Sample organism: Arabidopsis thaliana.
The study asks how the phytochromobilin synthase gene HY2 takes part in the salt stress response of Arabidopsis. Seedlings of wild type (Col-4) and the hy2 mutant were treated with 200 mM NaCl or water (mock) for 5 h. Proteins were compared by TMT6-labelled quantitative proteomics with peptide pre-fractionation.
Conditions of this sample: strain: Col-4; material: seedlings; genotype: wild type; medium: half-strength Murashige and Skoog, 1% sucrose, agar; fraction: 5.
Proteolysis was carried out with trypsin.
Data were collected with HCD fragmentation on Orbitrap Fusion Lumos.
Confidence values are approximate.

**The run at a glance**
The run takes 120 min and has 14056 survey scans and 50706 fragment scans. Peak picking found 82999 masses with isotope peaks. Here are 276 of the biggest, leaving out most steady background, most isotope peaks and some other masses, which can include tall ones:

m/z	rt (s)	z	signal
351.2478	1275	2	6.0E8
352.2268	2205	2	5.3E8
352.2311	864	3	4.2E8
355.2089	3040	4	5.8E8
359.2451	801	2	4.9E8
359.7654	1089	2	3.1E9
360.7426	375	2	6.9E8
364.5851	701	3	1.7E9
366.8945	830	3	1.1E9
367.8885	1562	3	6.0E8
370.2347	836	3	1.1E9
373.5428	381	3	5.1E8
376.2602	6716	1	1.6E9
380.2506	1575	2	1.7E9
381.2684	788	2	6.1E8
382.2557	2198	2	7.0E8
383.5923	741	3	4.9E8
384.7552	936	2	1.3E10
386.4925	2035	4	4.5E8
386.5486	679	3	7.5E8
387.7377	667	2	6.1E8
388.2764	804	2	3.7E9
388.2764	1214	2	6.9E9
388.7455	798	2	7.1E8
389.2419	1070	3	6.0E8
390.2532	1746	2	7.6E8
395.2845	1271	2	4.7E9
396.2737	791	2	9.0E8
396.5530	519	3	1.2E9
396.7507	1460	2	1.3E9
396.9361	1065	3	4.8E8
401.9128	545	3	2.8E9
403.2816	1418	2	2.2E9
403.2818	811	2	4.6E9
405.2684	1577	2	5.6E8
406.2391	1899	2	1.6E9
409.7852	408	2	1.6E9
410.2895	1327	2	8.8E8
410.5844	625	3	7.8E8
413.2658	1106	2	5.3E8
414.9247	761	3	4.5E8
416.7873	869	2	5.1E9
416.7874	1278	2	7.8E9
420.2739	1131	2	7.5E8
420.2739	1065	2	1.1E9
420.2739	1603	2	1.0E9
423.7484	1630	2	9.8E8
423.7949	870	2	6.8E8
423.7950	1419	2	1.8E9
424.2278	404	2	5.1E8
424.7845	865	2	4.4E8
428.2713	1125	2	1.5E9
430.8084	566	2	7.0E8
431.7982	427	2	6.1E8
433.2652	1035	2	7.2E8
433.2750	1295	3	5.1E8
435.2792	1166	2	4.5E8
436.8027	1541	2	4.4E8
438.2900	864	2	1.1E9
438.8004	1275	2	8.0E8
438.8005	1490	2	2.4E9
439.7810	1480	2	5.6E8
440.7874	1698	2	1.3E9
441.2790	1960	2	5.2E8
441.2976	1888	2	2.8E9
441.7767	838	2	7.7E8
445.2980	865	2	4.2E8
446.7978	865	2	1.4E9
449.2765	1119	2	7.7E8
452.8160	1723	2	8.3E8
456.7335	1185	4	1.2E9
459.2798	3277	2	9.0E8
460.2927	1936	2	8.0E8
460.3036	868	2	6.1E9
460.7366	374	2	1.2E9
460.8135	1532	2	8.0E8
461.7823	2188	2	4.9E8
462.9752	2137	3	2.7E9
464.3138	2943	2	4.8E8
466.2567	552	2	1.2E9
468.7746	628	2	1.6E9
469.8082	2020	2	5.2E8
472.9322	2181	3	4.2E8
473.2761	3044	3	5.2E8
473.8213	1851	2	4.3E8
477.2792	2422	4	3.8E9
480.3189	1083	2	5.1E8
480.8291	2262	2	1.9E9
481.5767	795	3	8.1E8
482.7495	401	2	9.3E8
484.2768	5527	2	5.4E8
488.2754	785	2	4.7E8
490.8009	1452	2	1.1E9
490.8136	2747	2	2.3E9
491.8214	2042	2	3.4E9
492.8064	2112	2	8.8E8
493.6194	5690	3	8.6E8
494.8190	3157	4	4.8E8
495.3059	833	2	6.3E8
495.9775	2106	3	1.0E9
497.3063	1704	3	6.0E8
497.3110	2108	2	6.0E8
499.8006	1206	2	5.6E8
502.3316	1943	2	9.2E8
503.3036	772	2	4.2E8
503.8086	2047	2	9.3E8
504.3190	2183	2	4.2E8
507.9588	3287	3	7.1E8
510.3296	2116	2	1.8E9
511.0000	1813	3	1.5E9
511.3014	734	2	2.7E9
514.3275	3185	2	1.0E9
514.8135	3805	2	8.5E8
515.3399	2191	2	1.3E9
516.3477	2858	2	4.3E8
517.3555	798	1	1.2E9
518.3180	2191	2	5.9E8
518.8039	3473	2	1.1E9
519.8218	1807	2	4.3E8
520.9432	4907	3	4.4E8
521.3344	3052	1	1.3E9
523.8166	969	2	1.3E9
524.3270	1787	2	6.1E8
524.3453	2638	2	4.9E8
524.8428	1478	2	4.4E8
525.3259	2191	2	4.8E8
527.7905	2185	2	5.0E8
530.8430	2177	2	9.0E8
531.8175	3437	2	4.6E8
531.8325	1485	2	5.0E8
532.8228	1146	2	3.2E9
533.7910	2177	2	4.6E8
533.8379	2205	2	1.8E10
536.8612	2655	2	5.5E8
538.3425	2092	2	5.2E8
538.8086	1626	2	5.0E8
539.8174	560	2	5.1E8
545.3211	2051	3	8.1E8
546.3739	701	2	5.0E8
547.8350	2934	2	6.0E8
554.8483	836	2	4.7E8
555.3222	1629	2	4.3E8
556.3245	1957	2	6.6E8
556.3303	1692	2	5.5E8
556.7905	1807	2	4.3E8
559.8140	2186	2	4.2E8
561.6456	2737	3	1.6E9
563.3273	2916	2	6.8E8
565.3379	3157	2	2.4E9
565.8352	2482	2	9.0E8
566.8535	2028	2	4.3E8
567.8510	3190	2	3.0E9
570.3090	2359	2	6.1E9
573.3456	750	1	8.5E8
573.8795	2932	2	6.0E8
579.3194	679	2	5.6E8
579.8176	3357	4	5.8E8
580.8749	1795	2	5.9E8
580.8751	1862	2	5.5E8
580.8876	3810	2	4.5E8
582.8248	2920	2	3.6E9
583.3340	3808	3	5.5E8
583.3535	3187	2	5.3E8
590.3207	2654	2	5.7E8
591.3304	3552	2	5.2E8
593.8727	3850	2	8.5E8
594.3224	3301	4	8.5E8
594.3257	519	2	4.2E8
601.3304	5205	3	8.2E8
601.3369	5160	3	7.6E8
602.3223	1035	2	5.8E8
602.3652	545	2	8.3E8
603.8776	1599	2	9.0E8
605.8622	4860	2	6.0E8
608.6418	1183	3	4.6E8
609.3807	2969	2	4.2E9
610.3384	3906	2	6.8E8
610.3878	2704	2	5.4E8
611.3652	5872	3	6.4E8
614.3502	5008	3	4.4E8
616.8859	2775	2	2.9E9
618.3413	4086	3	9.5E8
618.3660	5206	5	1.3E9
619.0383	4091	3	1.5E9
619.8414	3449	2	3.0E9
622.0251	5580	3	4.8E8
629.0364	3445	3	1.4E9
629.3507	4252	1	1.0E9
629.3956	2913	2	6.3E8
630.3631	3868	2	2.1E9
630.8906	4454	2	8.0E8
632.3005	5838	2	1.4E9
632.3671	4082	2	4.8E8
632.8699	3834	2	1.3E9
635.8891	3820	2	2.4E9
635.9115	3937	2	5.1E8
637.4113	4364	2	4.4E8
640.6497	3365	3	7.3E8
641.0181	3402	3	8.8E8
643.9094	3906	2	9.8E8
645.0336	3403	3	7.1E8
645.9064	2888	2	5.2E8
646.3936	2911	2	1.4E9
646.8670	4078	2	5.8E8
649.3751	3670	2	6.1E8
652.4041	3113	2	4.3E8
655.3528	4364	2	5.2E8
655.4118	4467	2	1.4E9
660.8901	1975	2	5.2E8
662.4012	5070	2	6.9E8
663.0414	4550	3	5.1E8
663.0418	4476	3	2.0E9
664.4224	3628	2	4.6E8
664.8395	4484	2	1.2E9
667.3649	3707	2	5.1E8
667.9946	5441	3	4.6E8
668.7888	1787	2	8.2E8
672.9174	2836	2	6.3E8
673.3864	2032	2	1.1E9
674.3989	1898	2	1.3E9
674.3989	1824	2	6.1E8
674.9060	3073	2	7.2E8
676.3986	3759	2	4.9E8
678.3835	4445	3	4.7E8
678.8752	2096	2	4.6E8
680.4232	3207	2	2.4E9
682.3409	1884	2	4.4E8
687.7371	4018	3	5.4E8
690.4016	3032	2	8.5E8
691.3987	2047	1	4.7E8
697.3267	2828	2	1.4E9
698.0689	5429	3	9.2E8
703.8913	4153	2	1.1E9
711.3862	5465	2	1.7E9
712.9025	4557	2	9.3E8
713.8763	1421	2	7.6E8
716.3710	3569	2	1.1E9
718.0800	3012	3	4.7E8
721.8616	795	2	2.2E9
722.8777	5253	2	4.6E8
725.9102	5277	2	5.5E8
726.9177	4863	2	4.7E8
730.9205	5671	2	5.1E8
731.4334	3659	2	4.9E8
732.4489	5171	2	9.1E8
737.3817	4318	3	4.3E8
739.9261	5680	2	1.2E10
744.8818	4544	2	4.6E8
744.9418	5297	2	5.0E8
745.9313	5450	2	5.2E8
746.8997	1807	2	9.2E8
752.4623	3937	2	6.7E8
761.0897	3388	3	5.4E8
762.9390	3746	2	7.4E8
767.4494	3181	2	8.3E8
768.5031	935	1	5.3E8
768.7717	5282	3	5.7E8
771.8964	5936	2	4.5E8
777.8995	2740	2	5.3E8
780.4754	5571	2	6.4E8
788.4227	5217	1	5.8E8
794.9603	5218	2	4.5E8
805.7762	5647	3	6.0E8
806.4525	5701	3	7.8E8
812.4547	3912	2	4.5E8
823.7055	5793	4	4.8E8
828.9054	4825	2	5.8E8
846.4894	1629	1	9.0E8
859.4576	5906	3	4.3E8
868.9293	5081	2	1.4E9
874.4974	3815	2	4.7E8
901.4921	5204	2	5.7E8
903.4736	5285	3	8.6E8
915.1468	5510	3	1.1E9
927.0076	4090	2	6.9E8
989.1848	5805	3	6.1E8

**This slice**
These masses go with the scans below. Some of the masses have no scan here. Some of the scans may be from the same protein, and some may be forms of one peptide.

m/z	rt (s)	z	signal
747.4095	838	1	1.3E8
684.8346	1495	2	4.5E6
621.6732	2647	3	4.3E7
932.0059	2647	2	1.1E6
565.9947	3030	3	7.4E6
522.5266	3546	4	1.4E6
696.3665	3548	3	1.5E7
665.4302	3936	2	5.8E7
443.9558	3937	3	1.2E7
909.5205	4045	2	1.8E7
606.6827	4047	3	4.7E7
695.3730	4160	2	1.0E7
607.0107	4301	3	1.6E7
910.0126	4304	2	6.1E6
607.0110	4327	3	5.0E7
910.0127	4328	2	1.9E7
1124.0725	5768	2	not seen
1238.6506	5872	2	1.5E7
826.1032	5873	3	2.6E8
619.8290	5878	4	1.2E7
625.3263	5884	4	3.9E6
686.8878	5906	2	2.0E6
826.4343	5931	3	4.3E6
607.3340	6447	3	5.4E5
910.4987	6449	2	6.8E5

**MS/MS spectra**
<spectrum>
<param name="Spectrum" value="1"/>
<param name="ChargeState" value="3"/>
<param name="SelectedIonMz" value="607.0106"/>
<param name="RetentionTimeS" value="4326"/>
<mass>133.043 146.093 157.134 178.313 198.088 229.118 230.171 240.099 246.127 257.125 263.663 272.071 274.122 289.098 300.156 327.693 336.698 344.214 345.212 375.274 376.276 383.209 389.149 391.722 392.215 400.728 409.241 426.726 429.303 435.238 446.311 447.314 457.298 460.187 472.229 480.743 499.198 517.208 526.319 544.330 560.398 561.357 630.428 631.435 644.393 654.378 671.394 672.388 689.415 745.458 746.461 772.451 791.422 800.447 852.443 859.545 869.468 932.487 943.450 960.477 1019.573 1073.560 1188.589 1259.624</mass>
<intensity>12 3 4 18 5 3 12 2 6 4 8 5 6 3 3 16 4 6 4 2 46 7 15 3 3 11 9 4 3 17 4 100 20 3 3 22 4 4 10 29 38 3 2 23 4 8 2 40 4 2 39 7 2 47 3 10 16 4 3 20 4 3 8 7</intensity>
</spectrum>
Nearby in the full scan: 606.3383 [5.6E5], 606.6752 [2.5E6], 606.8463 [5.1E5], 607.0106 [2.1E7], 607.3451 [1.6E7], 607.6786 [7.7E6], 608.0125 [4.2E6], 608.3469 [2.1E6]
Fragment assignments:
376.276 y1
447.314 y2
560.398 y3
631.435 y4
746.461 y5
859.545 y6
1019.573 y7
344.214 b1
457.298 b2
544.330 b3
672.388 b4
800.447 b5
960.477 b6
1073.560 b7
1188.589 b8
1259.624 b9
526.319 b3-H2O
654.378 b4-H2O
943.450 b6-NH3
429.303 a2
644.393 a4
772.451 a5
932.487 a6
229.118 LN[+0.9840] internal
246.127 C[+57.0215]L-CO internal
257.125 QQ internal
274.122 C[+57.0215]L internal
289.098 QC[+57.0215] internal
300.156 LN[+0.9840]A internal
389.149 C[+57.0215]LN[+0.9840] internal
460.187 C[+57.0215]LN[+0.9840]A internal
517.208 QC[+57.0215]LN[+0.9840] internal
133.043 Imm-C(cam)
230.171 intact tag
Call: [+229.1629]-NLSQQC[+57.0215]LN[+0.9840]ALAK[+229.1629]
Estimated confidence: firm
From: Transketolase-1, chloroplastic (TKL-1, Q8RWV0) (or a close relative)

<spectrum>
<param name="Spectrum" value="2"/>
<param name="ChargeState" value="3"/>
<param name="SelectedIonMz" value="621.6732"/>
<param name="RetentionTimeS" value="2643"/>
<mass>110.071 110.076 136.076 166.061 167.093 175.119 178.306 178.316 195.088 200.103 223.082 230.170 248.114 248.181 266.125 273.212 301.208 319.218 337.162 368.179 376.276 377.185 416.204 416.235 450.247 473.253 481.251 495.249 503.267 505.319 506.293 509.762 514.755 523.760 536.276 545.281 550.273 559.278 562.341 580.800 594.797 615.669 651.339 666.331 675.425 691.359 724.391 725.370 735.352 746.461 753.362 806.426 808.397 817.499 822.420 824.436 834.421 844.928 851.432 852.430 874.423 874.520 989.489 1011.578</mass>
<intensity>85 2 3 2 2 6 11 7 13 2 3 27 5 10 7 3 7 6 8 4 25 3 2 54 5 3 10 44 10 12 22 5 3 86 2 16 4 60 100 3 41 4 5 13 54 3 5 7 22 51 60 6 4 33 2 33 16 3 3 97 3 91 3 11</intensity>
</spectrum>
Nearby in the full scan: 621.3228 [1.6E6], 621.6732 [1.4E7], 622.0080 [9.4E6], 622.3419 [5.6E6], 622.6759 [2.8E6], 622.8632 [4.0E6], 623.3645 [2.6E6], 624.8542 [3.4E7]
Fragment assignments:
376.276 y1
505.319 y2
562.341 y3
675.425 y4
746.461 y5
817.499 y6
874.520 y7
1011.578 y8
506.293 y8++
724.391 y12++
301.208 b1
416.235 b2
503.267 b3
666.331 b4
753.362 b5
852.430 b6
989.489 b7
495.249 b7++
523.760 b8++
559.278 b9++
594.797 b10++
651.339 b11++
735.352 b5-H2O
834.421 b6-H2O
514.755 b8-H2O++
550.273 b9-H2O++
273.212 a1
725.370 a5
824.436 a6
615.669 parent-H2O+++
167.093 HG-CO internal
195.088 HG internal
200.103 GAA internal
266.125 HGA internal
337.162 HGAA internal
110.071 Imm-H
136.076 Imm-Y
230.170 intact tag
Call: [+229.1629]-AN[+0.9840]SYSVHGAALGEK[+229.1629]
Estimated confidence: firm
From: Transketolase-1, chloroplastic (TKL-1, Q8RWV0) (or a close relative)

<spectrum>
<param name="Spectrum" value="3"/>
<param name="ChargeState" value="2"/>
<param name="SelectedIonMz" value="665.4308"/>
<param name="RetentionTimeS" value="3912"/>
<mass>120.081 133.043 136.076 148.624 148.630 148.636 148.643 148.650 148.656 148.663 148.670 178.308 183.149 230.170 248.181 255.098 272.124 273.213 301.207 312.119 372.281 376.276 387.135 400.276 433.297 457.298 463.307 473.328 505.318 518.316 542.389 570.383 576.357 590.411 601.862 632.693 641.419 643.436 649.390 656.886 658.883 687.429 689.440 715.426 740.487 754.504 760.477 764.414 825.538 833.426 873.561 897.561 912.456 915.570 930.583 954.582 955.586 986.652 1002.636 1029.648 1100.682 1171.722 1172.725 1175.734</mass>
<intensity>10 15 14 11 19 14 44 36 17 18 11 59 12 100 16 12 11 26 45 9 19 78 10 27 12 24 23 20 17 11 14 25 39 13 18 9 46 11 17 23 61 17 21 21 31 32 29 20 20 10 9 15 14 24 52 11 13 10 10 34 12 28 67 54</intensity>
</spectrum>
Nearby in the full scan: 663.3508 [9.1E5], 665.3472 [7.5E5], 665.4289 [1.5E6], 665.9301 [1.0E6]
Fragment assignments:
376.276 y1
505.318 y2
576.357 y3
689.440 y4
760.477 y5
873.561 y6
930.583 y7
1029.648 y8
301.207 b1
400.276 b2
457.298 b3
570.383 b4
641.419 b5
754.504 b6
825.538 b7
954.582 b8
273.213 a1
372.281 a2
542.389 a4
230.170 intact tag
Call: [+229.1629]-AVGLALAEK[+229.1629]
Estimated confidence: firm
From: Transketolase-1, chloroplastic (TKL-1, Q8RWV0) (or a close relative)

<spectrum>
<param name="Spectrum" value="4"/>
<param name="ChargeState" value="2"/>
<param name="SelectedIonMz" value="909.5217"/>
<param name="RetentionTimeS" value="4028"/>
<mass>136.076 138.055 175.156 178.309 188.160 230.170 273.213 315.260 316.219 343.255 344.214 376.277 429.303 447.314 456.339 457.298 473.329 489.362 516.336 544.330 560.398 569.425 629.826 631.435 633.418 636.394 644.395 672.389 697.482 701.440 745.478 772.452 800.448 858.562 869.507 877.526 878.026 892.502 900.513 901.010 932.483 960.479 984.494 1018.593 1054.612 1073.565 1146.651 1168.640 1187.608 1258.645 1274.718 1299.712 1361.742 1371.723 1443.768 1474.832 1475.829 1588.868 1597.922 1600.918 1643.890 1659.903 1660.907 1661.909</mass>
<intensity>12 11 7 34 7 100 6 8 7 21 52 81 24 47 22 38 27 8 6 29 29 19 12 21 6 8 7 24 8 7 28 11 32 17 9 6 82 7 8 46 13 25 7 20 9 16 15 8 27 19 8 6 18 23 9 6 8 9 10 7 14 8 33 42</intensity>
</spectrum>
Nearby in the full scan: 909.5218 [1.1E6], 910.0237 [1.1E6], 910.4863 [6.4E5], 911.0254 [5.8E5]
Against scan 1, this peptide measures about 0.98 Da lighter. Recurring here: scan 1's b4, b5, b6, b7, y1, y2, y3 and y4. Moved by the same mass: scan 1's b8 to 1187.608, b9 to 1258.645, y5 to 745.478, y6 to 858.562, y7 to 1018.593.
Fragment assignments:
376.277 y1
447.314 y2
560.398 y3
631.435 y4
745.478 y5
858.562 y6
1018.593 y7
1146.651 y8
1274.718 y9
1361.742 y10
1474.832 y11
344.214 b1
457.298 b2
544.330 b3
672.389 b4
800.448 b5
960.479 b6
1073.565 b7
1187.608 b8
1258.645 b9
1371.723 b10
316.219 a1
429.303 a2
516.336 a3
644.395 a4
772.452 a5
932.483 a6
900.513 parent-H2O++
901.010 parent-NH3++
230.170 intact tag
1475.829 y11 iso1
Call: [+229.1629]-NLSQQC[+57.0215]LNALAK[+229.1629]
Estimated confidence: firm
From: Transketolase-1, chloroplastic (TKL-1, Q8RWV0) (or a close relative)

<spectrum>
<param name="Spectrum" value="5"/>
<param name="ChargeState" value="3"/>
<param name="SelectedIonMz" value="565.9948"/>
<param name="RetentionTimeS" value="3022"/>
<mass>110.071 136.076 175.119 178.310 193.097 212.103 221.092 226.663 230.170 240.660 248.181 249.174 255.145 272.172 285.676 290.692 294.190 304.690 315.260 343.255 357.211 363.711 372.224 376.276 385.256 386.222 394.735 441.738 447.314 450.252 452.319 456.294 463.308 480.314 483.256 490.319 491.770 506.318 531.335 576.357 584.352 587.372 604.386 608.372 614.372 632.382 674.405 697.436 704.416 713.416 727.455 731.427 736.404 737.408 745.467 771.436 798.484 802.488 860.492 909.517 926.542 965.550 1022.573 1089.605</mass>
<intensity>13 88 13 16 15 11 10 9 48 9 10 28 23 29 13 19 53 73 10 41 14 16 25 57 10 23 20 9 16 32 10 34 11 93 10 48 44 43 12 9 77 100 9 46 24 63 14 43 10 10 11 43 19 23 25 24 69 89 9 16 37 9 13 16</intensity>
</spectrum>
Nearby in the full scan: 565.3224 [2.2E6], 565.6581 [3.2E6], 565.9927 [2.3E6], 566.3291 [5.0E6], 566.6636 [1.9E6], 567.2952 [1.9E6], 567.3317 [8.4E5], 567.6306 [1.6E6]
Fragment assignments:
376.276 y1
490.319 y2
587.372 y3
294.190 y3++
674.405 y4
731.427 y5
531.335 b3
632.382 b4
745.467 b5
802.488 b6
965.550 b7
1022.573 b8
285.676 y3-NH3++
713.416 y5-H2O
357.211 y5-H2O++
614.372 b4-H2O
727.455 b5-H2O
604.386 a4
136.076 Imm-Y
230.170 intact tag
Call: [+229.1629]-VTTTIGYGSPNK[+229.1629]
Estimated confidence: firm
From: Transketolase-1, chloroplastic (TKL-1, Q8RWV0) (or a close relative)

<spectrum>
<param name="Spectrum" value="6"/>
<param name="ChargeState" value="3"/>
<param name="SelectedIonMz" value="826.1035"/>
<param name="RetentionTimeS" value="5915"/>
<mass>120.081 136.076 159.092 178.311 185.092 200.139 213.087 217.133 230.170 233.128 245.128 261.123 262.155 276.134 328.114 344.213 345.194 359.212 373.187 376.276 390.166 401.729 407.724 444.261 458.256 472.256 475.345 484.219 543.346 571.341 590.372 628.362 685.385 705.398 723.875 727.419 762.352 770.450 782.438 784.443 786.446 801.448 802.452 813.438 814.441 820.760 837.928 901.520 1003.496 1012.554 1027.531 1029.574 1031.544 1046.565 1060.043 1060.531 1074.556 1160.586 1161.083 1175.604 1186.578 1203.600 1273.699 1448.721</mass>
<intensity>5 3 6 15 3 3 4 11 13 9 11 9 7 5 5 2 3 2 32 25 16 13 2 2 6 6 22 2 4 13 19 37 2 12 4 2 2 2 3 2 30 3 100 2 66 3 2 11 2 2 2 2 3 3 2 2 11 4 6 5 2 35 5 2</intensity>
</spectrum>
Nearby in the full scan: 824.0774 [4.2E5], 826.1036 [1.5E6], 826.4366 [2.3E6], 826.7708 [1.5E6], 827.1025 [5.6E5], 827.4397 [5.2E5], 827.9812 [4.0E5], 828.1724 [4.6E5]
Fragment assignments:
376.276 y1
475.345 y2
590.372 y3
705.398 y4
802.452 y5
401.729 y5++
901.520 y6
1029.574 y7
1273.699 y9
344.213 b1
458.256 b2
571.341 b3
628.362 b4
814.441 b5
1074.556 b7
1203.600 b8
784.443 y5-H2O
1012.554 y7-NH3
1186.578 b8-NH3
543.346 a3
786.446 a5
1046.565 a7
1175.604 a8
185.092 PD-CO internal
213.087 PD internal
217.133 PF-CO internal
233.128 PY-CO internal
245.128 PF internal
261.123 PY internal
276.134 FQ internal
328.114 PDD internal
373.187 PFQ internal
390.166 PYE internal
472.256 PFQV internal
120.081 Imm-F
136.076 Imm-Y
159.092 Imm-W
230.170 intact tag
Call: [+229.1629]-NNLGWPYEPFQVPDDVK[+229.1629]
Estimated confidence: firm
From: Transketolase-1, chloroplastic (TKL-1, Q8RWV0)

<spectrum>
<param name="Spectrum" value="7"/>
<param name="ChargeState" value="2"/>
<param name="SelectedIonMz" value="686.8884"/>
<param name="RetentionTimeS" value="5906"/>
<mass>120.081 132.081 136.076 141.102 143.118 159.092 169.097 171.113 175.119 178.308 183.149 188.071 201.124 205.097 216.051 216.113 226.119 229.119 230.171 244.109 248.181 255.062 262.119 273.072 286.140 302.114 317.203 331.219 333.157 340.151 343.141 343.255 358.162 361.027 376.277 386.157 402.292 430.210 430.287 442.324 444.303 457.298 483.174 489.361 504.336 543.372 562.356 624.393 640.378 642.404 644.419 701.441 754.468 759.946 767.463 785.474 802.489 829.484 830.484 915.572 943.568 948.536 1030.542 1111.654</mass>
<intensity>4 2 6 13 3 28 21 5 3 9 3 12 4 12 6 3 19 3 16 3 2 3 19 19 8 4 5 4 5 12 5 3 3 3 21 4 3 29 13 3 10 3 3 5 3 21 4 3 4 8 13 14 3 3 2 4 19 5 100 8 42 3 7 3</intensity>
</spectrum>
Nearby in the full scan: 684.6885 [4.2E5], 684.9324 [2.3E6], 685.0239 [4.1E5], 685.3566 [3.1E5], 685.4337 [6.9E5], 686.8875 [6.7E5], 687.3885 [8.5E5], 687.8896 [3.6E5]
Fragment assignments:
205.097 y1
262.119 y2
333.157 y3
430.210 y4
317.203 b1
430.287 b2
543.372 b3
644.419 b4
701.441 b5
830.484 b6
943.568 b7
1111.654 b9
244.109 y2-H2O
402.292 a2
802.489 a6
915.572 a7
141.102 PA-CO internal
169.097 PA internal
226.119 PAG internal
159.092 Imm-W
230.171 intact tag
Call: [+229.1629]-SIITGELPAGW
Estimated confidence: firm
From: Transketolase-1, chloroplastic (TKL-1, Q8RWV0)

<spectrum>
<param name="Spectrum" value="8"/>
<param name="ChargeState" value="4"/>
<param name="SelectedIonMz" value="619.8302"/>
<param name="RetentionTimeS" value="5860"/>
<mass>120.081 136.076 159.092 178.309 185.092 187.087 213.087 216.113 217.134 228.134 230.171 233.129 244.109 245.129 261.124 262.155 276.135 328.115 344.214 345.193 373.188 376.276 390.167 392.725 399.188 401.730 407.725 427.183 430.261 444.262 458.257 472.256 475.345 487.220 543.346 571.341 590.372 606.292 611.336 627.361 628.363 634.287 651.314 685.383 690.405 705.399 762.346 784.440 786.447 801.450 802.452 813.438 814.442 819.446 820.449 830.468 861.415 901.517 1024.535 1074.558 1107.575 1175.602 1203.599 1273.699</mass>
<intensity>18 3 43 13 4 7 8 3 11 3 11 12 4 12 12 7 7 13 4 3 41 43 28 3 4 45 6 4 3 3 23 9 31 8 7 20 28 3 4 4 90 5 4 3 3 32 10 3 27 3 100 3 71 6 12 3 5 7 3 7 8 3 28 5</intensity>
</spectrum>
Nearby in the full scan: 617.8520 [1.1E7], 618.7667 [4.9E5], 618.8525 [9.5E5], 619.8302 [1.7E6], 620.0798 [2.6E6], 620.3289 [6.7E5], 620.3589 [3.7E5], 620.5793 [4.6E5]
The same neutral mass as scan 6, at another charge. Shared peaks include scan 6's y1, y2, y3, y4, y5, y5++, y6 and y9.
Fragment assignments:
376.276 y1
475.345 y2
590.372 y3
705.399 y4
802.452 y5
401.730 y5++
901.517 y6
1273.699 y9
344.214 b1
458.257 b2
571.341 b3
628.363 b4
814.442 b5
1074.558 b7
1203.599 b8
784.440 y5-H2O
392.725 y5-H2O++
611.336 b4-NH3
430.261 a2
543.346 a3
786.447 a5
1175.602 a8
185.092 PD-CO internal
213.087 PD internal
216.113 GW-CO internal
217.134 PF-CO internal
228.134 NL internal
233.129 PY-CO internal
244.109 GW internal
245.129 PF internal
261.124 PY internal
276.135 FQ internal
328.115 PDD internal
373.188 PFQ internal
390.167 PYE internal
427.183 VPDD internal
472.256 PFQV internal
487.220 PYEP internal
634.287 PYEPF internal
762.346 PYEPFQ internal
120.081 Imm-F
136.076 Imm-Y
159.092 Imm-W
230.171 intact tag
Call: [+229.1629]-NNLGWPYEPFQVPDDVK[+229.1629]
Estimated confidence: firm
From: Transketolase-1, chloroplastic (TKL-1, Q8RWV0)

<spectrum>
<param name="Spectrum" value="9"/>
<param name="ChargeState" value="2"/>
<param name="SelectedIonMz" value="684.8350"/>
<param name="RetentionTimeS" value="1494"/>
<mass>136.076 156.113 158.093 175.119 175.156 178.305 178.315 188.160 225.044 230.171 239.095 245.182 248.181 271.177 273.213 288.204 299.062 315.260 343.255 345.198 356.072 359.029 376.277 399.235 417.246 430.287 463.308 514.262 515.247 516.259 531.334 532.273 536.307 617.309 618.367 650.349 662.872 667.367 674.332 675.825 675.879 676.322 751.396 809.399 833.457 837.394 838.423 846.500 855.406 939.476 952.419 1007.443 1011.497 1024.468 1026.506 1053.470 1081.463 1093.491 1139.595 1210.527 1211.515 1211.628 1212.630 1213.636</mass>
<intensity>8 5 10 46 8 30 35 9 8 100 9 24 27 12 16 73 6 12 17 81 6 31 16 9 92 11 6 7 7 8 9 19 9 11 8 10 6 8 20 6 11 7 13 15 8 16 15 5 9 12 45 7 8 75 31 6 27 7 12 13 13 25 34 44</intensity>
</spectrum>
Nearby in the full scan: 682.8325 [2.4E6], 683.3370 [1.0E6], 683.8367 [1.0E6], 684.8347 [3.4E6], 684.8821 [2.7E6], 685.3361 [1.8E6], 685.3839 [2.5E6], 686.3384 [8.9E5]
Fragment assignments:
175.119 y1
288.204 y2
417.246 y3
532.273 y4
1024.468 y9
345.198 b1
516.259 b3
617.309 b4
674.332 b5
837.394 b6
952.419 b7
1081.463 b8
158.093 y1-NH3
271.177 y2-NH3
399.235 y3-H2O
514.262 y4-H2O
515.247 y4-NH3
1007.443 y9-NH3
809.399 a6
1053.470 a8
675.825 parent-H2O++
676.322 parent-NH3++
136.076 Imm-Y
230.171 intact tag
Call: [+229.1629]-N[+0.9840]GNTGYDEIR
Estimated confidence: firm
From: Transketolase-1, chloroplastic (TKL-1, Q8RWV0)

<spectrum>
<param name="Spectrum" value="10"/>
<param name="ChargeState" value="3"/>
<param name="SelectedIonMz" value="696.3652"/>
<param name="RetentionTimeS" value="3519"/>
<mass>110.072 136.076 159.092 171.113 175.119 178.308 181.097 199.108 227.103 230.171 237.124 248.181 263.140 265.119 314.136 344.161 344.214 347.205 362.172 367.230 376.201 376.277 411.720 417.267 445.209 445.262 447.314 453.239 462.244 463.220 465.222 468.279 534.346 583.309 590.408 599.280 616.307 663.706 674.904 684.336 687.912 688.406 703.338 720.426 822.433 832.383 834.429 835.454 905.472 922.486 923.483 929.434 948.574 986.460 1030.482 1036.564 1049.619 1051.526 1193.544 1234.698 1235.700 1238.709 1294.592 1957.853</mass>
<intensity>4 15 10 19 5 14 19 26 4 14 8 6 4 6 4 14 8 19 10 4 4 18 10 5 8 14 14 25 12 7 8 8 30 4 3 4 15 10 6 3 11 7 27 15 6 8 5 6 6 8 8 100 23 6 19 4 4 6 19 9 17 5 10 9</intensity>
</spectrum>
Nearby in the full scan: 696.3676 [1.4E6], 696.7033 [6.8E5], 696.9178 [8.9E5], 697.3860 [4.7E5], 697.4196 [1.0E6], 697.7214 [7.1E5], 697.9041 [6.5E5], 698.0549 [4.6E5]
Fragment assignments:
376.277 y1
447.314 y2
534.346 y3
720.426 y4
835.454 y5
922.486 y6
1051.526 y7
367.230 b1
468.279 b2
376.201 b5++
822.433 b6
411.720 b6++
923.483 b7
462.244 b7++
1036.564 b8
583.309 b9++
684.336 b11++
905.472 b7-H2O
453.239 b7-H2O++
110.072 Imm-H
159.092 Imm-W
230.171 intact tag
Call: [+229.1629]-HTPEGATLESDWSAK[+229.1629]
Estimated confidence: firm
From: Transketolase-1, chloroplastic (TKL-1, Q8RWV0)

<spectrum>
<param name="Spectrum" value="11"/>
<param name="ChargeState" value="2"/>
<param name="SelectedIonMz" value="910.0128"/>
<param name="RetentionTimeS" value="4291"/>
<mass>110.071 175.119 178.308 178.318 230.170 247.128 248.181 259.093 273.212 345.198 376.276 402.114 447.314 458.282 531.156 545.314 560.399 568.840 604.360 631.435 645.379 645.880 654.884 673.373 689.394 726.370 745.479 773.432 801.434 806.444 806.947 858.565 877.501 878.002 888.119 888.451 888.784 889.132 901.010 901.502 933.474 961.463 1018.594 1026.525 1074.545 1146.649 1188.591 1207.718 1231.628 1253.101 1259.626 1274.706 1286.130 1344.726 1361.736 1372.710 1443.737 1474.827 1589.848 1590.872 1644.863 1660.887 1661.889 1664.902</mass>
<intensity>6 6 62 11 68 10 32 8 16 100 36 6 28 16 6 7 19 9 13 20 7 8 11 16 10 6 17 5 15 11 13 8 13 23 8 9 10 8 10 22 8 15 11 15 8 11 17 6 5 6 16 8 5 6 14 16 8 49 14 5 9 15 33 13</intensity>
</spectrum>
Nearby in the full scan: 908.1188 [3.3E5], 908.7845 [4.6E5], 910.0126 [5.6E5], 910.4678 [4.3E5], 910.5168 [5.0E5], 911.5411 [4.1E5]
Same neutral mass as scan 1, at another charge. A modification may sit on another residue here, which would move the fragments between the two sites. Shared peaks include scan 1's b8, b9, y1, y2, y3 and y4.
Fragment assignments:
376.276 y1
447.314 y2
560.399 y3
631.435 y4
745.479 y5
858.565 y6
1018.594 y7
1146.649 y8
1274.706 y9
1361.736 y10
1474.827 y11
345.198 b1
458.282 b2
545.314 b3
673.373 b4
801.434 b5
961.463 b6
1074.545 b7
1188.591 b8
1259.626 b9
1372.710 b10
1443.737 b11
1344.726 y10-NH3
645.379 a4
773.432 a5
933.474 a6
1231.628 a9
901.010 parent-H2O++
901.502 parent-NH3++
230.170 intact tag
Call: [+229.1629]-N[+0.9840]LSQQC[+57.0215]LNALAK[+229.1629]
Estimated confidence: firm
From: Transketolase-1, chloroplastic (TKL-1, Q8RWV0) (or a close relative)

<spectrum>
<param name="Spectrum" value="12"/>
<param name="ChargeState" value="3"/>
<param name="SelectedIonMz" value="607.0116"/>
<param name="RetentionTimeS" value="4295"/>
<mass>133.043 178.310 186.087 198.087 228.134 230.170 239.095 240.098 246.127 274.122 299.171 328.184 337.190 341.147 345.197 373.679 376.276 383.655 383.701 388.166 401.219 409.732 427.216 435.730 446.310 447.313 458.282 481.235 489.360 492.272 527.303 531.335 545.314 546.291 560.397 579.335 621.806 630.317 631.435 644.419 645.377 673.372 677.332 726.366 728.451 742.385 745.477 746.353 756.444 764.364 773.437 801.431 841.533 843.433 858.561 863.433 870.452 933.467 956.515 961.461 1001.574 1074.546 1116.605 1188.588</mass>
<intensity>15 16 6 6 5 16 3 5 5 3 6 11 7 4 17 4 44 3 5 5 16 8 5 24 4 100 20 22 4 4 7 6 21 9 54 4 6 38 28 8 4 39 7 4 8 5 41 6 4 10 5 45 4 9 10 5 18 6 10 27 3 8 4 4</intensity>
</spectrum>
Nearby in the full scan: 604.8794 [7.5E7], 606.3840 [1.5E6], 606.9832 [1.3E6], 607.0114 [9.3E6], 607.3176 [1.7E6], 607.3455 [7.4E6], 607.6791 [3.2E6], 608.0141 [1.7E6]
Same neutral mass as scan 11, in a different charge state and at about the same time. Recurring here: scan 11's b7, b8, y1, y2, y3, y4, y5 and y6.
Fragment assignments:
376.276 y1
447.313 y2
560.397 y3
631.435 y4
745.477 y5
858.561 y6
345.197 b1
458.282 b2
545.314 b3
673.372 b4
801.431 b5
961.461 b6
1074.546 b7
1188.588 b8
728.451 y5-NH3
841.533 y6-NH3
1001.574 y7-NH3
527.303 b3-H2O
645.377 a4
773.437 a5
933.467 a6
186.087 NA internal
228.134 LN internal
246.127 C[+57.0215]L-CO internal
274.122 C[+57.0215]L internal
299.171 LNA internal
388.166 C[+57.0215]LN internal
133.043 Imm-C(cam)
230.170 intact tag
Call: [+229.1629]-N[+0.9840]LSQQC[+57.0215]LNALAK[+229.1629]
Estimated confidence: firm
From: Transketolase-1, chloroplastic (TKL-1, Q8RWV0) (or a close relative)

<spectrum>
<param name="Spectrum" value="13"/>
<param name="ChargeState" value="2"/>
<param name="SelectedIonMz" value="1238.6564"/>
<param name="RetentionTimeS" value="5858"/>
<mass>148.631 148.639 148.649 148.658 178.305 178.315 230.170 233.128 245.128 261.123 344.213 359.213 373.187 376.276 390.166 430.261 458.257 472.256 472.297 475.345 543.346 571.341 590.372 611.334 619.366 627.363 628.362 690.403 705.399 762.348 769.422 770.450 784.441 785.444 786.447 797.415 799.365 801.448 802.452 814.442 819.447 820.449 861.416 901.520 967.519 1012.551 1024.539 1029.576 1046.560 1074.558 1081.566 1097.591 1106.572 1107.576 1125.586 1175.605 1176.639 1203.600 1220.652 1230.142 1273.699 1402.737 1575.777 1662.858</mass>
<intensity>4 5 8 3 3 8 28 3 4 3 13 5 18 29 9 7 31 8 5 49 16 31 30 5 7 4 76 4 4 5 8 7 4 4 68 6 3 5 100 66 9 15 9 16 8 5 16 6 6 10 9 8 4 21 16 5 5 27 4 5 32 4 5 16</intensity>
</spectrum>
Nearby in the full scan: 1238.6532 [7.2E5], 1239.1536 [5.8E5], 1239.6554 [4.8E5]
Same neutral mass as scan 8, in a different charge state and at about the same time. Recurring here: scan 8's b8, y1, y2, y3, y4, y5, y6 and y9.
Fragment assignments:
376.276 y1
475.345 y2
590.372 y3
705.399 y4
802.452 y5
901.520 y6
1029.576 y7
1176.639 y8
1273.699 y9
1402.737 y10
1662.858 y12
344.213 b1
458.257 b2
571.341 b3
628.362 b4
814.442 b5
1074.558 b7
1203.600 b8
1575.777 b11
784.441 y5-H2O
1012.551 y7-NH3
611.334 b4-NH3
797.415 b5-NH3
430.261 a2
543.346 a3
786.447 a5
1046.560 a7
1175.605 a8
1230.142 parent-NH3++
233.128 PY-CO internal
245.128 PF internal
261.123 PY internal
373.187 PFQ internal
390.166 PYE internal
472.256 PFQV internal
762.348 PYEPFQ internal
230.170 intact tag
Call: [+229.1629]-NNLGWPYEPFQVPDDVK[+229.1629]
Estimated confidence: firm
From: Transketolase-1, chloroplastic (TKL-1, Q8RWV0)

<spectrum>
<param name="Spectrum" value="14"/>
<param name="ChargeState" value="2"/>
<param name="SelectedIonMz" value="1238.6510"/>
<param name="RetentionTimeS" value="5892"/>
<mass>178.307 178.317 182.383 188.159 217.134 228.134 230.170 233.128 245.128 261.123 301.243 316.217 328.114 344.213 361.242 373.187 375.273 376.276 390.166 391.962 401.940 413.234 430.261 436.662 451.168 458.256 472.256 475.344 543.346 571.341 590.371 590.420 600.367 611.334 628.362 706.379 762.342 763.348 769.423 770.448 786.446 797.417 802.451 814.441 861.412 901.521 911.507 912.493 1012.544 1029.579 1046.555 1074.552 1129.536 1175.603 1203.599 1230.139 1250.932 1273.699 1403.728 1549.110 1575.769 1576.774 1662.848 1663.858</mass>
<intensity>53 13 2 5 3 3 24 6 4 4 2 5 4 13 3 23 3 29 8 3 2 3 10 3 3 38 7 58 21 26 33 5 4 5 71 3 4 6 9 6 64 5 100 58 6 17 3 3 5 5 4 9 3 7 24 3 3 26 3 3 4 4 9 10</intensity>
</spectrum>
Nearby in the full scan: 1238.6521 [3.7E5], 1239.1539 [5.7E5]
The same neutral mass as scan 6, at another charge and at about the same time. Shared peaks include scan 6's b8, y1, y2, y3, y5, y6, y7 and y9.
Fragment assignments:
376.276 y1
475.344 y2
590.371 y3
802.451 y5
901.521 y6
1029.579 y7
1273.699 y9
1662.848 y12
344.213 b1
458.256 b2
571.341 b3
628.362 b4
814.441 b5
1074.552 b7
1203.599 b8
1575.769 b11
1012.544 y7-NH3
611.334 b4-NH3
797.417 b5-NH3
316.217 a1
430.261 a2
543.346 a3
600.367 a4
786.446 a5
1175.603 a8
1230.139 parent-NH3++
217.134 PF-CO internal
228.134 NL internal
233.128 PY-CO internal
245.128 PF internal
261.123 PY internal
328.114 PDD internal
373.187 PFQ internal
390.166 PYE internal
472.256 PFQV internal
762.342 PYEPFQ internal
230.170 intact tag
1576.774 b11 iso1
1663.858 y12 iso1
Call: [+229.1629]-NNLGWPYEPFQVPDDVK[+229.1629]
Estimated confidence: firm
From: Transketolase-1, chloroplastic (TKL-1, Q8RWV0)

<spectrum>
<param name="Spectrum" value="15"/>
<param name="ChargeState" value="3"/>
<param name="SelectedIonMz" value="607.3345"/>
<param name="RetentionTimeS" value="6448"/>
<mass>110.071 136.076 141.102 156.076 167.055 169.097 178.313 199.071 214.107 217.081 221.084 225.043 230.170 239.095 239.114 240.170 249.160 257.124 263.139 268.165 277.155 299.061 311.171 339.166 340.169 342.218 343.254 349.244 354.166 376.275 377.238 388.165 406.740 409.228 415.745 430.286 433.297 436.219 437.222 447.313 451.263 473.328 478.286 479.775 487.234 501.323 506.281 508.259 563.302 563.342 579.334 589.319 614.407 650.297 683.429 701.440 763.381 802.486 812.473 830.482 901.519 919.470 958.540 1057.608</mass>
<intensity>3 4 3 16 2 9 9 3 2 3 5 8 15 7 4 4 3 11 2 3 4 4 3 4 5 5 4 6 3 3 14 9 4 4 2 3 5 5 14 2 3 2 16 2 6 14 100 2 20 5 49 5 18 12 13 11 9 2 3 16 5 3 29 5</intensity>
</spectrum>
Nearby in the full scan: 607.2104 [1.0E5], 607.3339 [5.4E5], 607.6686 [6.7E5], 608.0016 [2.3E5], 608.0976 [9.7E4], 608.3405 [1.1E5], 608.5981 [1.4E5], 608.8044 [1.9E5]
Fragment assignments:
156.076 y1
257.124 y2
388.165 y3
487.234 y4
650.297 y5
763.381 y6
919.470 y8
343.254 b1
430.286 b2
501.323 b3
614.407 b4
701.440 b5
830.482 b6
901.519 b7
958.540 b8
1057.608 b9
239.114 y2-H2O
683.429 b5-H2O
812.473 b6-H2O
473.328 a3
802.486 a6
110.071 Imm-H
136.076 Imm-Y
230.170 intact tag
Call: [+229.1629]-ISALSEAGVIYVMTH
Estimated confidence: firm
From: Transketolase-1, chloroplastic (TKL-1, Q8RWV0) (or a close relative)

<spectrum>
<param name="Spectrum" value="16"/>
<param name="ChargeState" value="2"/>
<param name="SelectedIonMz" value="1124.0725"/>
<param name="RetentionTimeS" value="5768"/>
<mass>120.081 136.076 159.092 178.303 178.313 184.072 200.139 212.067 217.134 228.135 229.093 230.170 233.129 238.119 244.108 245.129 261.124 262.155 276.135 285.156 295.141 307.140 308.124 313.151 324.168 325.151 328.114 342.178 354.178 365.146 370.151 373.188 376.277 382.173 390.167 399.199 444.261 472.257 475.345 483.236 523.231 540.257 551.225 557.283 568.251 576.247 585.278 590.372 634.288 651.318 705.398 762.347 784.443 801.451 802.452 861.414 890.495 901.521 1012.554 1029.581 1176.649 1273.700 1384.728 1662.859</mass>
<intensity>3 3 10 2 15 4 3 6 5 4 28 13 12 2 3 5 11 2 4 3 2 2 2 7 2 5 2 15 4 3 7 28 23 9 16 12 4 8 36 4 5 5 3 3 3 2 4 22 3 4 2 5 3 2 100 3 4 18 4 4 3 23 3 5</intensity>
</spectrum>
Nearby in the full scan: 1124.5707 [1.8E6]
Compared with scan 14, this peptide measures about 229.16 Da lighter. Shared peaks include that scan's y1, y2, y3, y5, y6, y7, y9 and y12. Moved by the same mass: scan 14's b2 to 229.093, b3 to 342.178, b4 to 399.199, b5 to 585.278.
Fragment assignments:
376.277 y1
475.345 y2
590.372 y3
705.398 y4
802.452 y5
901.521 y6
1029.581 y7
1176.649 y8
1273.700 y9
1662.859 y12
229.093 b2
342.178 b3
399.199 b4
585.278 b5
784.443 y5-H2O
1012.554 y7-NH3
1384.728 y10-H2O
212.067 b2-NH3
324.168 b3-H2O
325.151 b3-NH3
382.173 b4-NH3
568.251 b5-NH3
557.283 a5
200.139 NL-CO internal
217.134 PF-CO internal
228.135 NL internal
233.129 PY-CO internal
244.108 GW internal
245.129 PF internal
261.124 PY internal
276.135 FQ internal
285.156 NLG internal
328.114 PDD internal
373.188 PFQ internal
390.167 PYE internal
472.257 PFQV internal
576.247 WPYE internal
634.288 PYEPF internal
762.347 PYEPFQ internal
120.081 Imm-F
136.076 Imm-Y
159.092 Imm-W
230.170 intact tag
Call: NNLGWPYEPFQVPDDVK[+229.1629]
Estimated confidence: firm
From: Transketolase-1, chloroplastic (TKL-1, Q8RWV0)

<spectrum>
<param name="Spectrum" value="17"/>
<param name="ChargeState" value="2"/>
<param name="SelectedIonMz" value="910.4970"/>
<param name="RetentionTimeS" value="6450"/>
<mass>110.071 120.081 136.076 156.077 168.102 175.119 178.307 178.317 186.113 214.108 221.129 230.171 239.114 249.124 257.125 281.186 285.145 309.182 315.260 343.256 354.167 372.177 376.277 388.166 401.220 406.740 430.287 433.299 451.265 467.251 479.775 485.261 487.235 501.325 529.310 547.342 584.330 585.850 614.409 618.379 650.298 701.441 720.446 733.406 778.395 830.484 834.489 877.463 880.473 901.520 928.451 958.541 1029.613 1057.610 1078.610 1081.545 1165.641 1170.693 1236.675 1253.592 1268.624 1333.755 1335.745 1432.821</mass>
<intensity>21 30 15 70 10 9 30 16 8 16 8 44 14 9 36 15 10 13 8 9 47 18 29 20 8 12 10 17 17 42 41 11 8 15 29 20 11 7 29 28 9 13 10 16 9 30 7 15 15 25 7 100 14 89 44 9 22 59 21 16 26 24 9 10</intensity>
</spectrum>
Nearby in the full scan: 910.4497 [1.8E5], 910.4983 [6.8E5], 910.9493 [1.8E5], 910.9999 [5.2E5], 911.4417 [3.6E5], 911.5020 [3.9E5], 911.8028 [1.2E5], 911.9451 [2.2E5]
Same neutral mass as scan 15, at another charge and at about the same time. The peaks in common include scan 15's b7, b8, b9, y1, y2, y3, y4 and y5.
Fragment assignments:
156.077 y1
257.125 y2
388.166 y3
487.235 y4
650.298 y5
343.256 b1
430.287 b2
501.325 b3
614.409 b4
701.441 b5
830.484 b6
901.520 b7
958.541 b8
1057.610 b9
1170.693 b10
1333.755 b11
1432.821 b12
239.114 y2-H2O
315.260 a1
1029.613 a9
110.071 Imm-H
136.076 Imm-Y
230.171 intact tag
Call: [+229.1629]-ISALSEAGVIYVMTH
Estimated confidence: firm
From: Transketolase-1, chloroplastic (TKL-1, Q8RWV0) (or a close relative)

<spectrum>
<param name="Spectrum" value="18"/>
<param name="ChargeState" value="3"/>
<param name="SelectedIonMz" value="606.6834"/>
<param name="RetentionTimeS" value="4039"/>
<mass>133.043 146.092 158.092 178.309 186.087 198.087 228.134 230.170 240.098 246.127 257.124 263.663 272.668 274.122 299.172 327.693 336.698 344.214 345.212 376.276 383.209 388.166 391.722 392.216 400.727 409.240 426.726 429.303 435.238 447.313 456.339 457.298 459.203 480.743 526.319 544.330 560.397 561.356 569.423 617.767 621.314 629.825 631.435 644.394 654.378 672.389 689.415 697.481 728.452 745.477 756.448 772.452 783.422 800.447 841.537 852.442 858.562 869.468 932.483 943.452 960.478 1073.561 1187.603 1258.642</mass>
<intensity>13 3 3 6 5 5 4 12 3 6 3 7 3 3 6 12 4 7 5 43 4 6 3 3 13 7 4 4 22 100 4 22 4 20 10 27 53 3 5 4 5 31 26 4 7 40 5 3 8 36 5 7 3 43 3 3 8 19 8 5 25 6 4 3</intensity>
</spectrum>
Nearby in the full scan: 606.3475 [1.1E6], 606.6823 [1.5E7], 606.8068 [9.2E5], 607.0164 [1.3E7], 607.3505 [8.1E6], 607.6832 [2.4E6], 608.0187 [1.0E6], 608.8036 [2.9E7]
Same neutral mass as scan 4, at another charge and at about the same time. Shared peaks include scan 4's b8, b9, y1, y2, y3, y4, y5 and y6.
Fragment assignments:
376.276 y1
447.313 y2
560.397 y3
631.435 y4
745.477 y5
858.562 y6
344.214 b1
457.298 b2
544.330 b3
672.389 b4
800.447 b5
960.478 b6
1073.561 b7
1187.603 b8
1258.642 b9
728.452 y5-NH3
841.537 y6-NH3
526.319 b3-H2O
654.378 b4-H2O
783.422 b5-NH3
943.452 b6-NH3
429.303 a2
644.394 a4
772.452 a5
932.483 a6
158.092 NA-CO internal
186.087 NA internal
228.134 LN internal
246.127 C[+57.0215]L-CO internal
257.124 QQ internal
274.122 C[+57.0215]L internal
299.172 LNA internal
388.166 C[+57.0215]LN internal
459.203 C[+57.0215]LNA internal
133.043 Imm-C(cam)
230.170 intact tag
Call: [+229.1629]-NLSQQC[+57.0215]LNALAK[+229.1629]
Estimated confidence: firm
From: Transketolase-1, chloroplastic (TKL-1, Q8RWV0) (or a close relative)

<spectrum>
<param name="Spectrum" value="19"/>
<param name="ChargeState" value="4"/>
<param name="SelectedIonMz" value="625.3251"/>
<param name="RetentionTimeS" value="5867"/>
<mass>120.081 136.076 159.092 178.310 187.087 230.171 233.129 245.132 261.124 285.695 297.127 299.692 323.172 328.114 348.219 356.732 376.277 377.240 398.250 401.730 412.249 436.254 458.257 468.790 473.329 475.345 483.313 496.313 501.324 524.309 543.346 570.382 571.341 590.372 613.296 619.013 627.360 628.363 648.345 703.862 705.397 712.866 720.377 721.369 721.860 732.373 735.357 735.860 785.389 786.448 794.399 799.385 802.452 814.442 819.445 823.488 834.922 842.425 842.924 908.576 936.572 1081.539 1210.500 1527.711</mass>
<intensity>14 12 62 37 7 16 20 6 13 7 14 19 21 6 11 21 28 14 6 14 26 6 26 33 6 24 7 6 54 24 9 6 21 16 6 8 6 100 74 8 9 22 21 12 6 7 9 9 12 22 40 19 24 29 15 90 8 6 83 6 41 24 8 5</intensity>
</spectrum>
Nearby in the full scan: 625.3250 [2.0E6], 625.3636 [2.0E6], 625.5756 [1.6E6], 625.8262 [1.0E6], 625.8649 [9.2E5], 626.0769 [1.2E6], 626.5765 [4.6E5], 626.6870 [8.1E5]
Relative to scan 13, the neutral mass is about 21.97 Da heavier. Shared peaks include that scan's b3, b4, b5, y1, y2, y3, y4 and y5.
Fragment assignments:
376.277 y1
475.345 y2
590.372 y3
705.397 y4
802.452 y5
401.730 y5++
712.866 y10++
794.399 y11++
842.924 y12++
458.257 b2
571.341 b3
628.363 b4
814.442 b5
703.862 y10-H2O++
785.389 y11-H2O++
543.346 a3
786.448 a5
233.129 PY-CO internal
261.124 PY internal
328.114 PDD internal
120.081 Imm-F
136.076 Imm-Y
159.092 Imm-W
230.171 intact tag
Call: [+229.1629]-NNLGWPYEPFQVPDDVK[+229.1629] with a sodium ion in place of a proton (+21.982 Da) (unlocalised)
Estimated confidence: good
From: Transketolase-1, chloroplastic (TKL-1, Q8RWV0)

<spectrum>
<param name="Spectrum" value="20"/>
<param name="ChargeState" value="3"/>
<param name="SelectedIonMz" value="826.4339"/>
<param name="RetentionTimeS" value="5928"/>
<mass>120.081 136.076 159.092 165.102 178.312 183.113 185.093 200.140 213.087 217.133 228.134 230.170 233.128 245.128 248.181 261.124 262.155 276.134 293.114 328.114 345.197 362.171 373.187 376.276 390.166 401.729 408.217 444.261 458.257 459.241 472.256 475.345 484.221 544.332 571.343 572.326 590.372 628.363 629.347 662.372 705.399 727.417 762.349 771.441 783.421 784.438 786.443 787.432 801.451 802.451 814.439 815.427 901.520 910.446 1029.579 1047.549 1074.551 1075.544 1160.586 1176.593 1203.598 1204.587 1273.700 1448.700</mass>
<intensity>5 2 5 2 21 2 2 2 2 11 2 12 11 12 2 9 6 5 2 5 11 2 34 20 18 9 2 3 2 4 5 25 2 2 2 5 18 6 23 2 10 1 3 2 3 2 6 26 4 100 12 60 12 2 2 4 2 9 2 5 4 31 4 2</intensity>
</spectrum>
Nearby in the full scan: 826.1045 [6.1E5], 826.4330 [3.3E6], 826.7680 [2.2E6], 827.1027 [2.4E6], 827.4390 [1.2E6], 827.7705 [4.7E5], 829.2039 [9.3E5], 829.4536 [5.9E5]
Against scan 13, the neutral mass is about 0.98 Da heavier. The peaks in common include scan 13's y1, y2, y3, y4, y5, y6, y7 and y9. Shifted by that mass: scan 13's b1 to 345.197, b2 to 459.241, b3 to 572.326, b4 to 629.347, b5 to 815.427.
Fragment assignments:
376.276 y1
475.345 y2
590.372 y3
705.399 y4
802.451 y5
401.729 y5++
901.520 y6
1029.579 y7
1273.700 y9
345.197 b1
459.241 b2
572.326 b3
629.347 b4
815.427 b5
1075.544 b7
1204.587 b8
1448.700 b10
784.438 y5-H2O
544.332 a3
787.432 a5
1047.549 a7
1176.593 a8
185.093 PD-CO internal
200.140 NL-CO internal
213.087 PD internal
217.133 PF-CO internal
228.134 NL internal
233.128 PY-CO internal
245.128 PF internal
261.124 PY internal
276.134 FQ internal
293.114 YE internal
328.114 PDD internal
373.187 PFQ internal
390.166 PYE internal
472.256 PFQV internal
762.349 PYEPFQ internal
120.081 Imm-F
136.076 Imm-Y
159.092 Imm-W
230.170 intact tag
Call: [+229.1629]-N[+0.9840]NLGWPYEPFQVPDDVK[+229.1629]
Estimated confidence: good
From: Transketolase-1, chloroplastic (TKL-1, Q8RWV0)

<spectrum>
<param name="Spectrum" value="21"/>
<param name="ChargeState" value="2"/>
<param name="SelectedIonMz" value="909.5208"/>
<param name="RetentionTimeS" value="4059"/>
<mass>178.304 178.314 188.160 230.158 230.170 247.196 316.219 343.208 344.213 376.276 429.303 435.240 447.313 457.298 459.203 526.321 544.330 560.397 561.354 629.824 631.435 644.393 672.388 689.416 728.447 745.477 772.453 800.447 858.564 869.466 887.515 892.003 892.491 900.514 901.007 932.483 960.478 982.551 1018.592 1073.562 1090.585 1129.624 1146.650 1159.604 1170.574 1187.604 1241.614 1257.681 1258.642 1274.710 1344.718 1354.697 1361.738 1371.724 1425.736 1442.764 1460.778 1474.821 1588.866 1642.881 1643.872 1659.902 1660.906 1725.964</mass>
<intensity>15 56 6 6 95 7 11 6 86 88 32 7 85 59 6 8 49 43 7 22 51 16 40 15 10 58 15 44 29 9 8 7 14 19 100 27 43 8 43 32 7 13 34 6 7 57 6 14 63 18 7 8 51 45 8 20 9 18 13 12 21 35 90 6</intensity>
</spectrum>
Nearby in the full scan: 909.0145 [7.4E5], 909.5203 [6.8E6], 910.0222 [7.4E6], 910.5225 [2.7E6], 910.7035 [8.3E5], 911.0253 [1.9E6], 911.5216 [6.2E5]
Same neutral mass as scan 18, at another charge and at about the same time. The peaks in common include that scan's b8, b9, y1, y2, y3, y4, y5 and y6.
Fragment assignments:
376.276 y1
447.313 y2
560.397 y3
631.435 y4
745.477 y5
858.564 y6
1018.592 y7
1146.650 y8
1274.710 y9
1361.738 y10
1474.821 y11
344.213 b1
457.298 b2
544.330 b3
672.388 b4
800.447 b5
960.478 b6
1073.562 b7
1187.604 b8
1258.642 b9
1371.724 b10
1442.764 b11
728.447 y5-NH3
1129.624 y8-NH3
1257.681 y9-NH3
1344.718 y10-NH3
526.321 b3-H2O
1170.574 b8-NH3
1241.614 b9-NH3
1354.697 b10-NH3
1425.736 b11-NH3
316.219 a1
429.303 a2
644.393 a4
772.453 a5
932.483 a6
1159.604 a8
900.514 parent-H2O++
901.007 parent-NH3++
459.203 C[+57.0215]LNA internal
230.170 intact tag
Call: [+229.1629]-NLSQQC[+57.0215]LNALAK[+229.1629]
Estimated confidence: firm
From: Transketolase-1, chloroplastic (TKL-1, Q8RWV0) (or a close relative)

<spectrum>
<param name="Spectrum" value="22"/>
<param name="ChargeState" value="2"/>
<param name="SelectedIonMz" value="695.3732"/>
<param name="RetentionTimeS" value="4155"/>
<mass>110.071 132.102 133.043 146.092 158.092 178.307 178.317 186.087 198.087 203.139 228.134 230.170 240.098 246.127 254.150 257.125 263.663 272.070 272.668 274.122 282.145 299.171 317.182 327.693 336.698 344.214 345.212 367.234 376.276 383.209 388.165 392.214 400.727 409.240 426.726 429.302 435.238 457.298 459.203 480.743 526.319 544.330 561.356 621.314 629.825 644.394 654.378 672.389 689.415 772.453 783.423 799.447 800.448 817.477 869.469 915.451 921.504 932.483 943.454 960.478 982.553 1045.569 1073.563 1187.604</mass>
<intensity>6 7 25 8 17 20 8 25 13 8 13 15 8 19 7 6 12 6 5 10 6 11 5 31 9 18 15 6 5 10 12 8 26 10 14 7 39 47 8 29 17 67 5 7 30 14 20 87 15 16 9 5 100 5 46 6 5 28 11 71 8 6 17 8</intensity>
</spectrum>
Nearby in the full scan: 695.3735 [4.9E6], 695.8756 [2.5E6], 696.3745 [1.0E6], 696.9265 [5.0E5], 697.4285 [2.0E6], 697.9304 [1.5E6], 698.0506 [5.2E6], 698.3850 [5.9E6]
Compared with scan 21, the neutral mass is about 428.30 Da lighter. Shared peaks include scan 21's b1, b2, b3, b4, b5, b6, b7 and b8. Moved by the same mass: that scan's y3 to 132.102 (y1 here), y4 to 203.139 (y2 here), y5 to 317.182 (y3 here).
Fragment assignments:
132.102 y1
203.139 y2
317.182 y3
344.214 b1
457.298 b2
544.330 b3
672.389 b4
800.448 b5
960.478 b6
1073.563 b7
1187.604 b8
299.171 y3-H2O
526.319 b3-H2O
654.378 b4-H2O
783.423 b5-NH3
943.454 b6-NH3
429.302 a2
644.394 a4
772.453 a5
932.483 a6
1045.569 a7
158.092 NA-CO internal
186.087 NA internal
228.134 LN internal
246.127 C[+57.0215]L-CO internal
257.125 QQ internal
274.122 C[+57.0215]L internal
388.165 C[+57.0215]LN internal
459.203 C[+57.0215]LNA internal
133.043 Imm-C(cam)
230.170 intact tag
Call: [+229.1629]-NLSQQC[+57.0215]LNAL
Estimated confidence: firm
From: Transketolase-1, chloroplastic (TKL-1, Q8RWV0) (or a close relative)

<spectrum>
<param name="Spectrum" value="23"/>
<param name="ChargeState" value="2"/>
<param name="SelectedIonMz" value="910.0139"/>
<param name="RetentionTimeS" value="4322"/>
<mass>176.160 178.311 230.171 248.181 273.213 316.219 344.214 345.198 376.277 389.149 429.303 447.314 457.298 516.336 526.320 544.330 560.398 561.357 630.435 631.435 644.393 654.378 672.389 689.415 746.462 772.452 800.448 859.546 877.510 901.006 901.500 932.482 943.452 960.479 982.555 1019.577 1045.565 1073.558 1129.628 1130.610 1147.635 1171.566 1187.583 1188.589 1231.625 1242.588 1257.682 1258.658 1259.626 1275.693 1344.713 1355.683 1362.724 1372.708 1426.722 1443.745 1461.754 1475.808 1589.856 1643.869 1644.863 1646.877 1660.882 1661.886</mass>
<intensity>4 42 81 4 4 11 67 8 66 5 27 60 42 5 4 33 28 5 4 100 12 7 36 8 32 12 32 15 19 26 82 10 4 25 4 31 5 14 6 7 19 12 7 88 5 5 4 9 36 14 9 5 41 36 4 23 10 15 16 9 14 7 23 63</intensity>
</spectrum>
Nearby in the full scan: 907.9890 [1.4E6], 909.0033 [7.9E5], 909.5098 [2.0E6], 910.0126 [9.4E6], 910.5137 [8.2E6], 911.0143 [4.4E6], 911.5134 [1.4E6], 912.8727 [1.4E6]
The same neutral mass as scan 12, in a different charge state and at about the same time. A modification may sit on another residue here, which would move the fragments between the two sites. Recurring here: scan 12's b8, y1, y2, y3 and y4.
Fragment assignments:
376.277 y1
447.314 y2
560.398 y3
631.435 y4
746.462 y5
859.546 y6
1019.577 y7
1147.635 y8
1275.693 y9
1362.724 y10
1475.808 y11
344.214 b1
457.298 b2
544.330 b3
672.389 b4
800.448 b5
960.479 b6
1073.558 b7
1188.589 b8
1259.626 b9
1372.708 b10
1443.745 b11
1130.610 y8-NH3
1258.658 y9-NH3
1344.713 y10-H2O
526.320 b3-H2O
654.378 b4-H2O
943.452 b6-NH3
1171.566 b8-NH3
1355.683 b10-NH3
1426.722 b11-NH3
316.219 a1
429.303 a2
516.336 a3
644.393 a4
772.452 a5
932.482 a6
1045.565 a7
1231.625 a9
901.006 parent-H2O++
901.500 parent-NH3++
389.149 C[+57.0215]LN[+0.9840] internal
230.171 intact tag
Call: [+229.1629]-NLSQQC[+57.0215]LN[+0.9840]ALAK[+229.1629]
Estimated confidence: firm
From: Transketolase-1, chloroplastic (TKL-1, Q8RWV0) (or a close relative)

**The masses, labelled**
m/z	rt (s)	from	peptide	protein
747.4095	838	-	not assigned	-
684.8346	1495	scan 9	[+229.1629]-N[+0.9840]GNTGYDEIR	TKL-1
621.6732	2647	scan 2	[+229.1629]-AN[+0.9840]SYSVHGAALGEK[+229.1629]	TKL-1 (or a close relative)
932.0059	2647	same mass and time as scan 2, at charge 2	[+229.1629]-AN[+0.9840]SYSVHGAALGEK[+229.1629]	TKL-1 (or a close relative)
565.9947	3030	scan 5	[+229.1629]-VTTTIGYGSPNK[+229.1629]	TKL-1 (or a close relative)
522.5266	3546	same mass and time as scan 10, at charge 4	[+229.1629]-HTPEGATLESDWSAK[+229.1629]	TKL-1
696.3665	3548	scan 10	[+229.1629]-HTPEGATLESDWSAK[+229.1629]	TKL-1
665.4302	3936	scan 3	[+229.1629]-AVGLALAEK[+229.1629]	TKL-1 (or a close relative)
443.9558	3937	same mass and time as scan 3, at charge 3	[+229.1629]-AVGLALAEK[+229.1629]	TKL-1 (or a close relative)
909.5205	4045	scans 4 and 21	[+229.1629]-NLSQQC[+57.0215]LNALAK[+229.1629]	TKL-1 (or a close relative)
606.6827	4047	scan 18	[+229.1629]-NLSQQC[+57.0215]LNALAK[+229.1629]	TKL-1 (or a close relative)
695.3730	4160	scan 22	[+229.1629]-NLSQQC[+57.0215]LNAL	TKL-1 (or a close relative)
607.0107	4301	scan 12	[+229.1629]-N[+0.9840]LSQQC[+57.0215]LNALAK[+229.1629]	TKL-1 (or a close relative)
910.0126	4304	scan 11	[+229.1629]-N[+0.9840]LSQQC[+57.0215]LNALAK[+229.1629]	TKL-1 (or a close relative)
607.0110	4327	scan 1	[+229.1629]-NLSQQC[+57.0215]LN[+0.9840]ALAK[+229.1629]	TKL-1 (or a close relative)
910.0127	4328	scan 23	[+229.1629]-NLSQQC[+57.0215]LN[+0.9840]ALAK[+229.1629]	TKL-1 (or a close relative)
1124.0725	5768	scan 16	NNLGWPYEPFQVPDDVK[+229.1629]	TKL-1
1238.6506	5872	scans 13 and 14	[+229.1629]-NNLGWPYEPFQVPDDVK[+229.1629]	TKL-1
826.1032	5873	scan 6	[+229.1629]-NNLGWPYEPFQVPDDVK[+229.1629]	TKL-1
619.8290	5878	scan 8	[+229.1629]-NNLGWPYEPFQVPDDVK[+229.1629]	TKL-1
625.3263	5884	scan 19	[+229.1629]-NNLGWPYEPFQVPDDVK[+229.1629] with a sodium ion in place of a proton (+21.982 Da) (unlocalised)	TKL-1
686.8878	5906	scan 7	[+229.1629]-SIITGELPAGW	TKL-1
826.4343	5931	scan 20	[+229.1629]-N[+0.9840]NLGWPYEPFQVPDDVK[+229.1629]	TKL-1
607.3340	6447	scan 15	[+229.1629]-ISALSEAGVIYVMTH	TKL-1 (or a close relative)
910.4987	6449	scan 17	[+229.1629]-ISALSEAGVIYVMTH	TKL-1 (or a close relative)

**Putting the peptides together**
- Scans 1, 2, 3, 4, 5, 6, 7, 8, 9, 10, 11, 12, 13, 14, 15, 16, 17, 18, 19, 20, 21, 22 and 23: 10 peptides of Transketolase-1, chloroplastic (TKL-1, Q8RWV0). These scans cover residues 201-209, 295-304, 322-347, 354-370, 376-390, 407-417, 435-446 and 525-539 of its 741 residues. 6 of the peptides could also come from a close relative.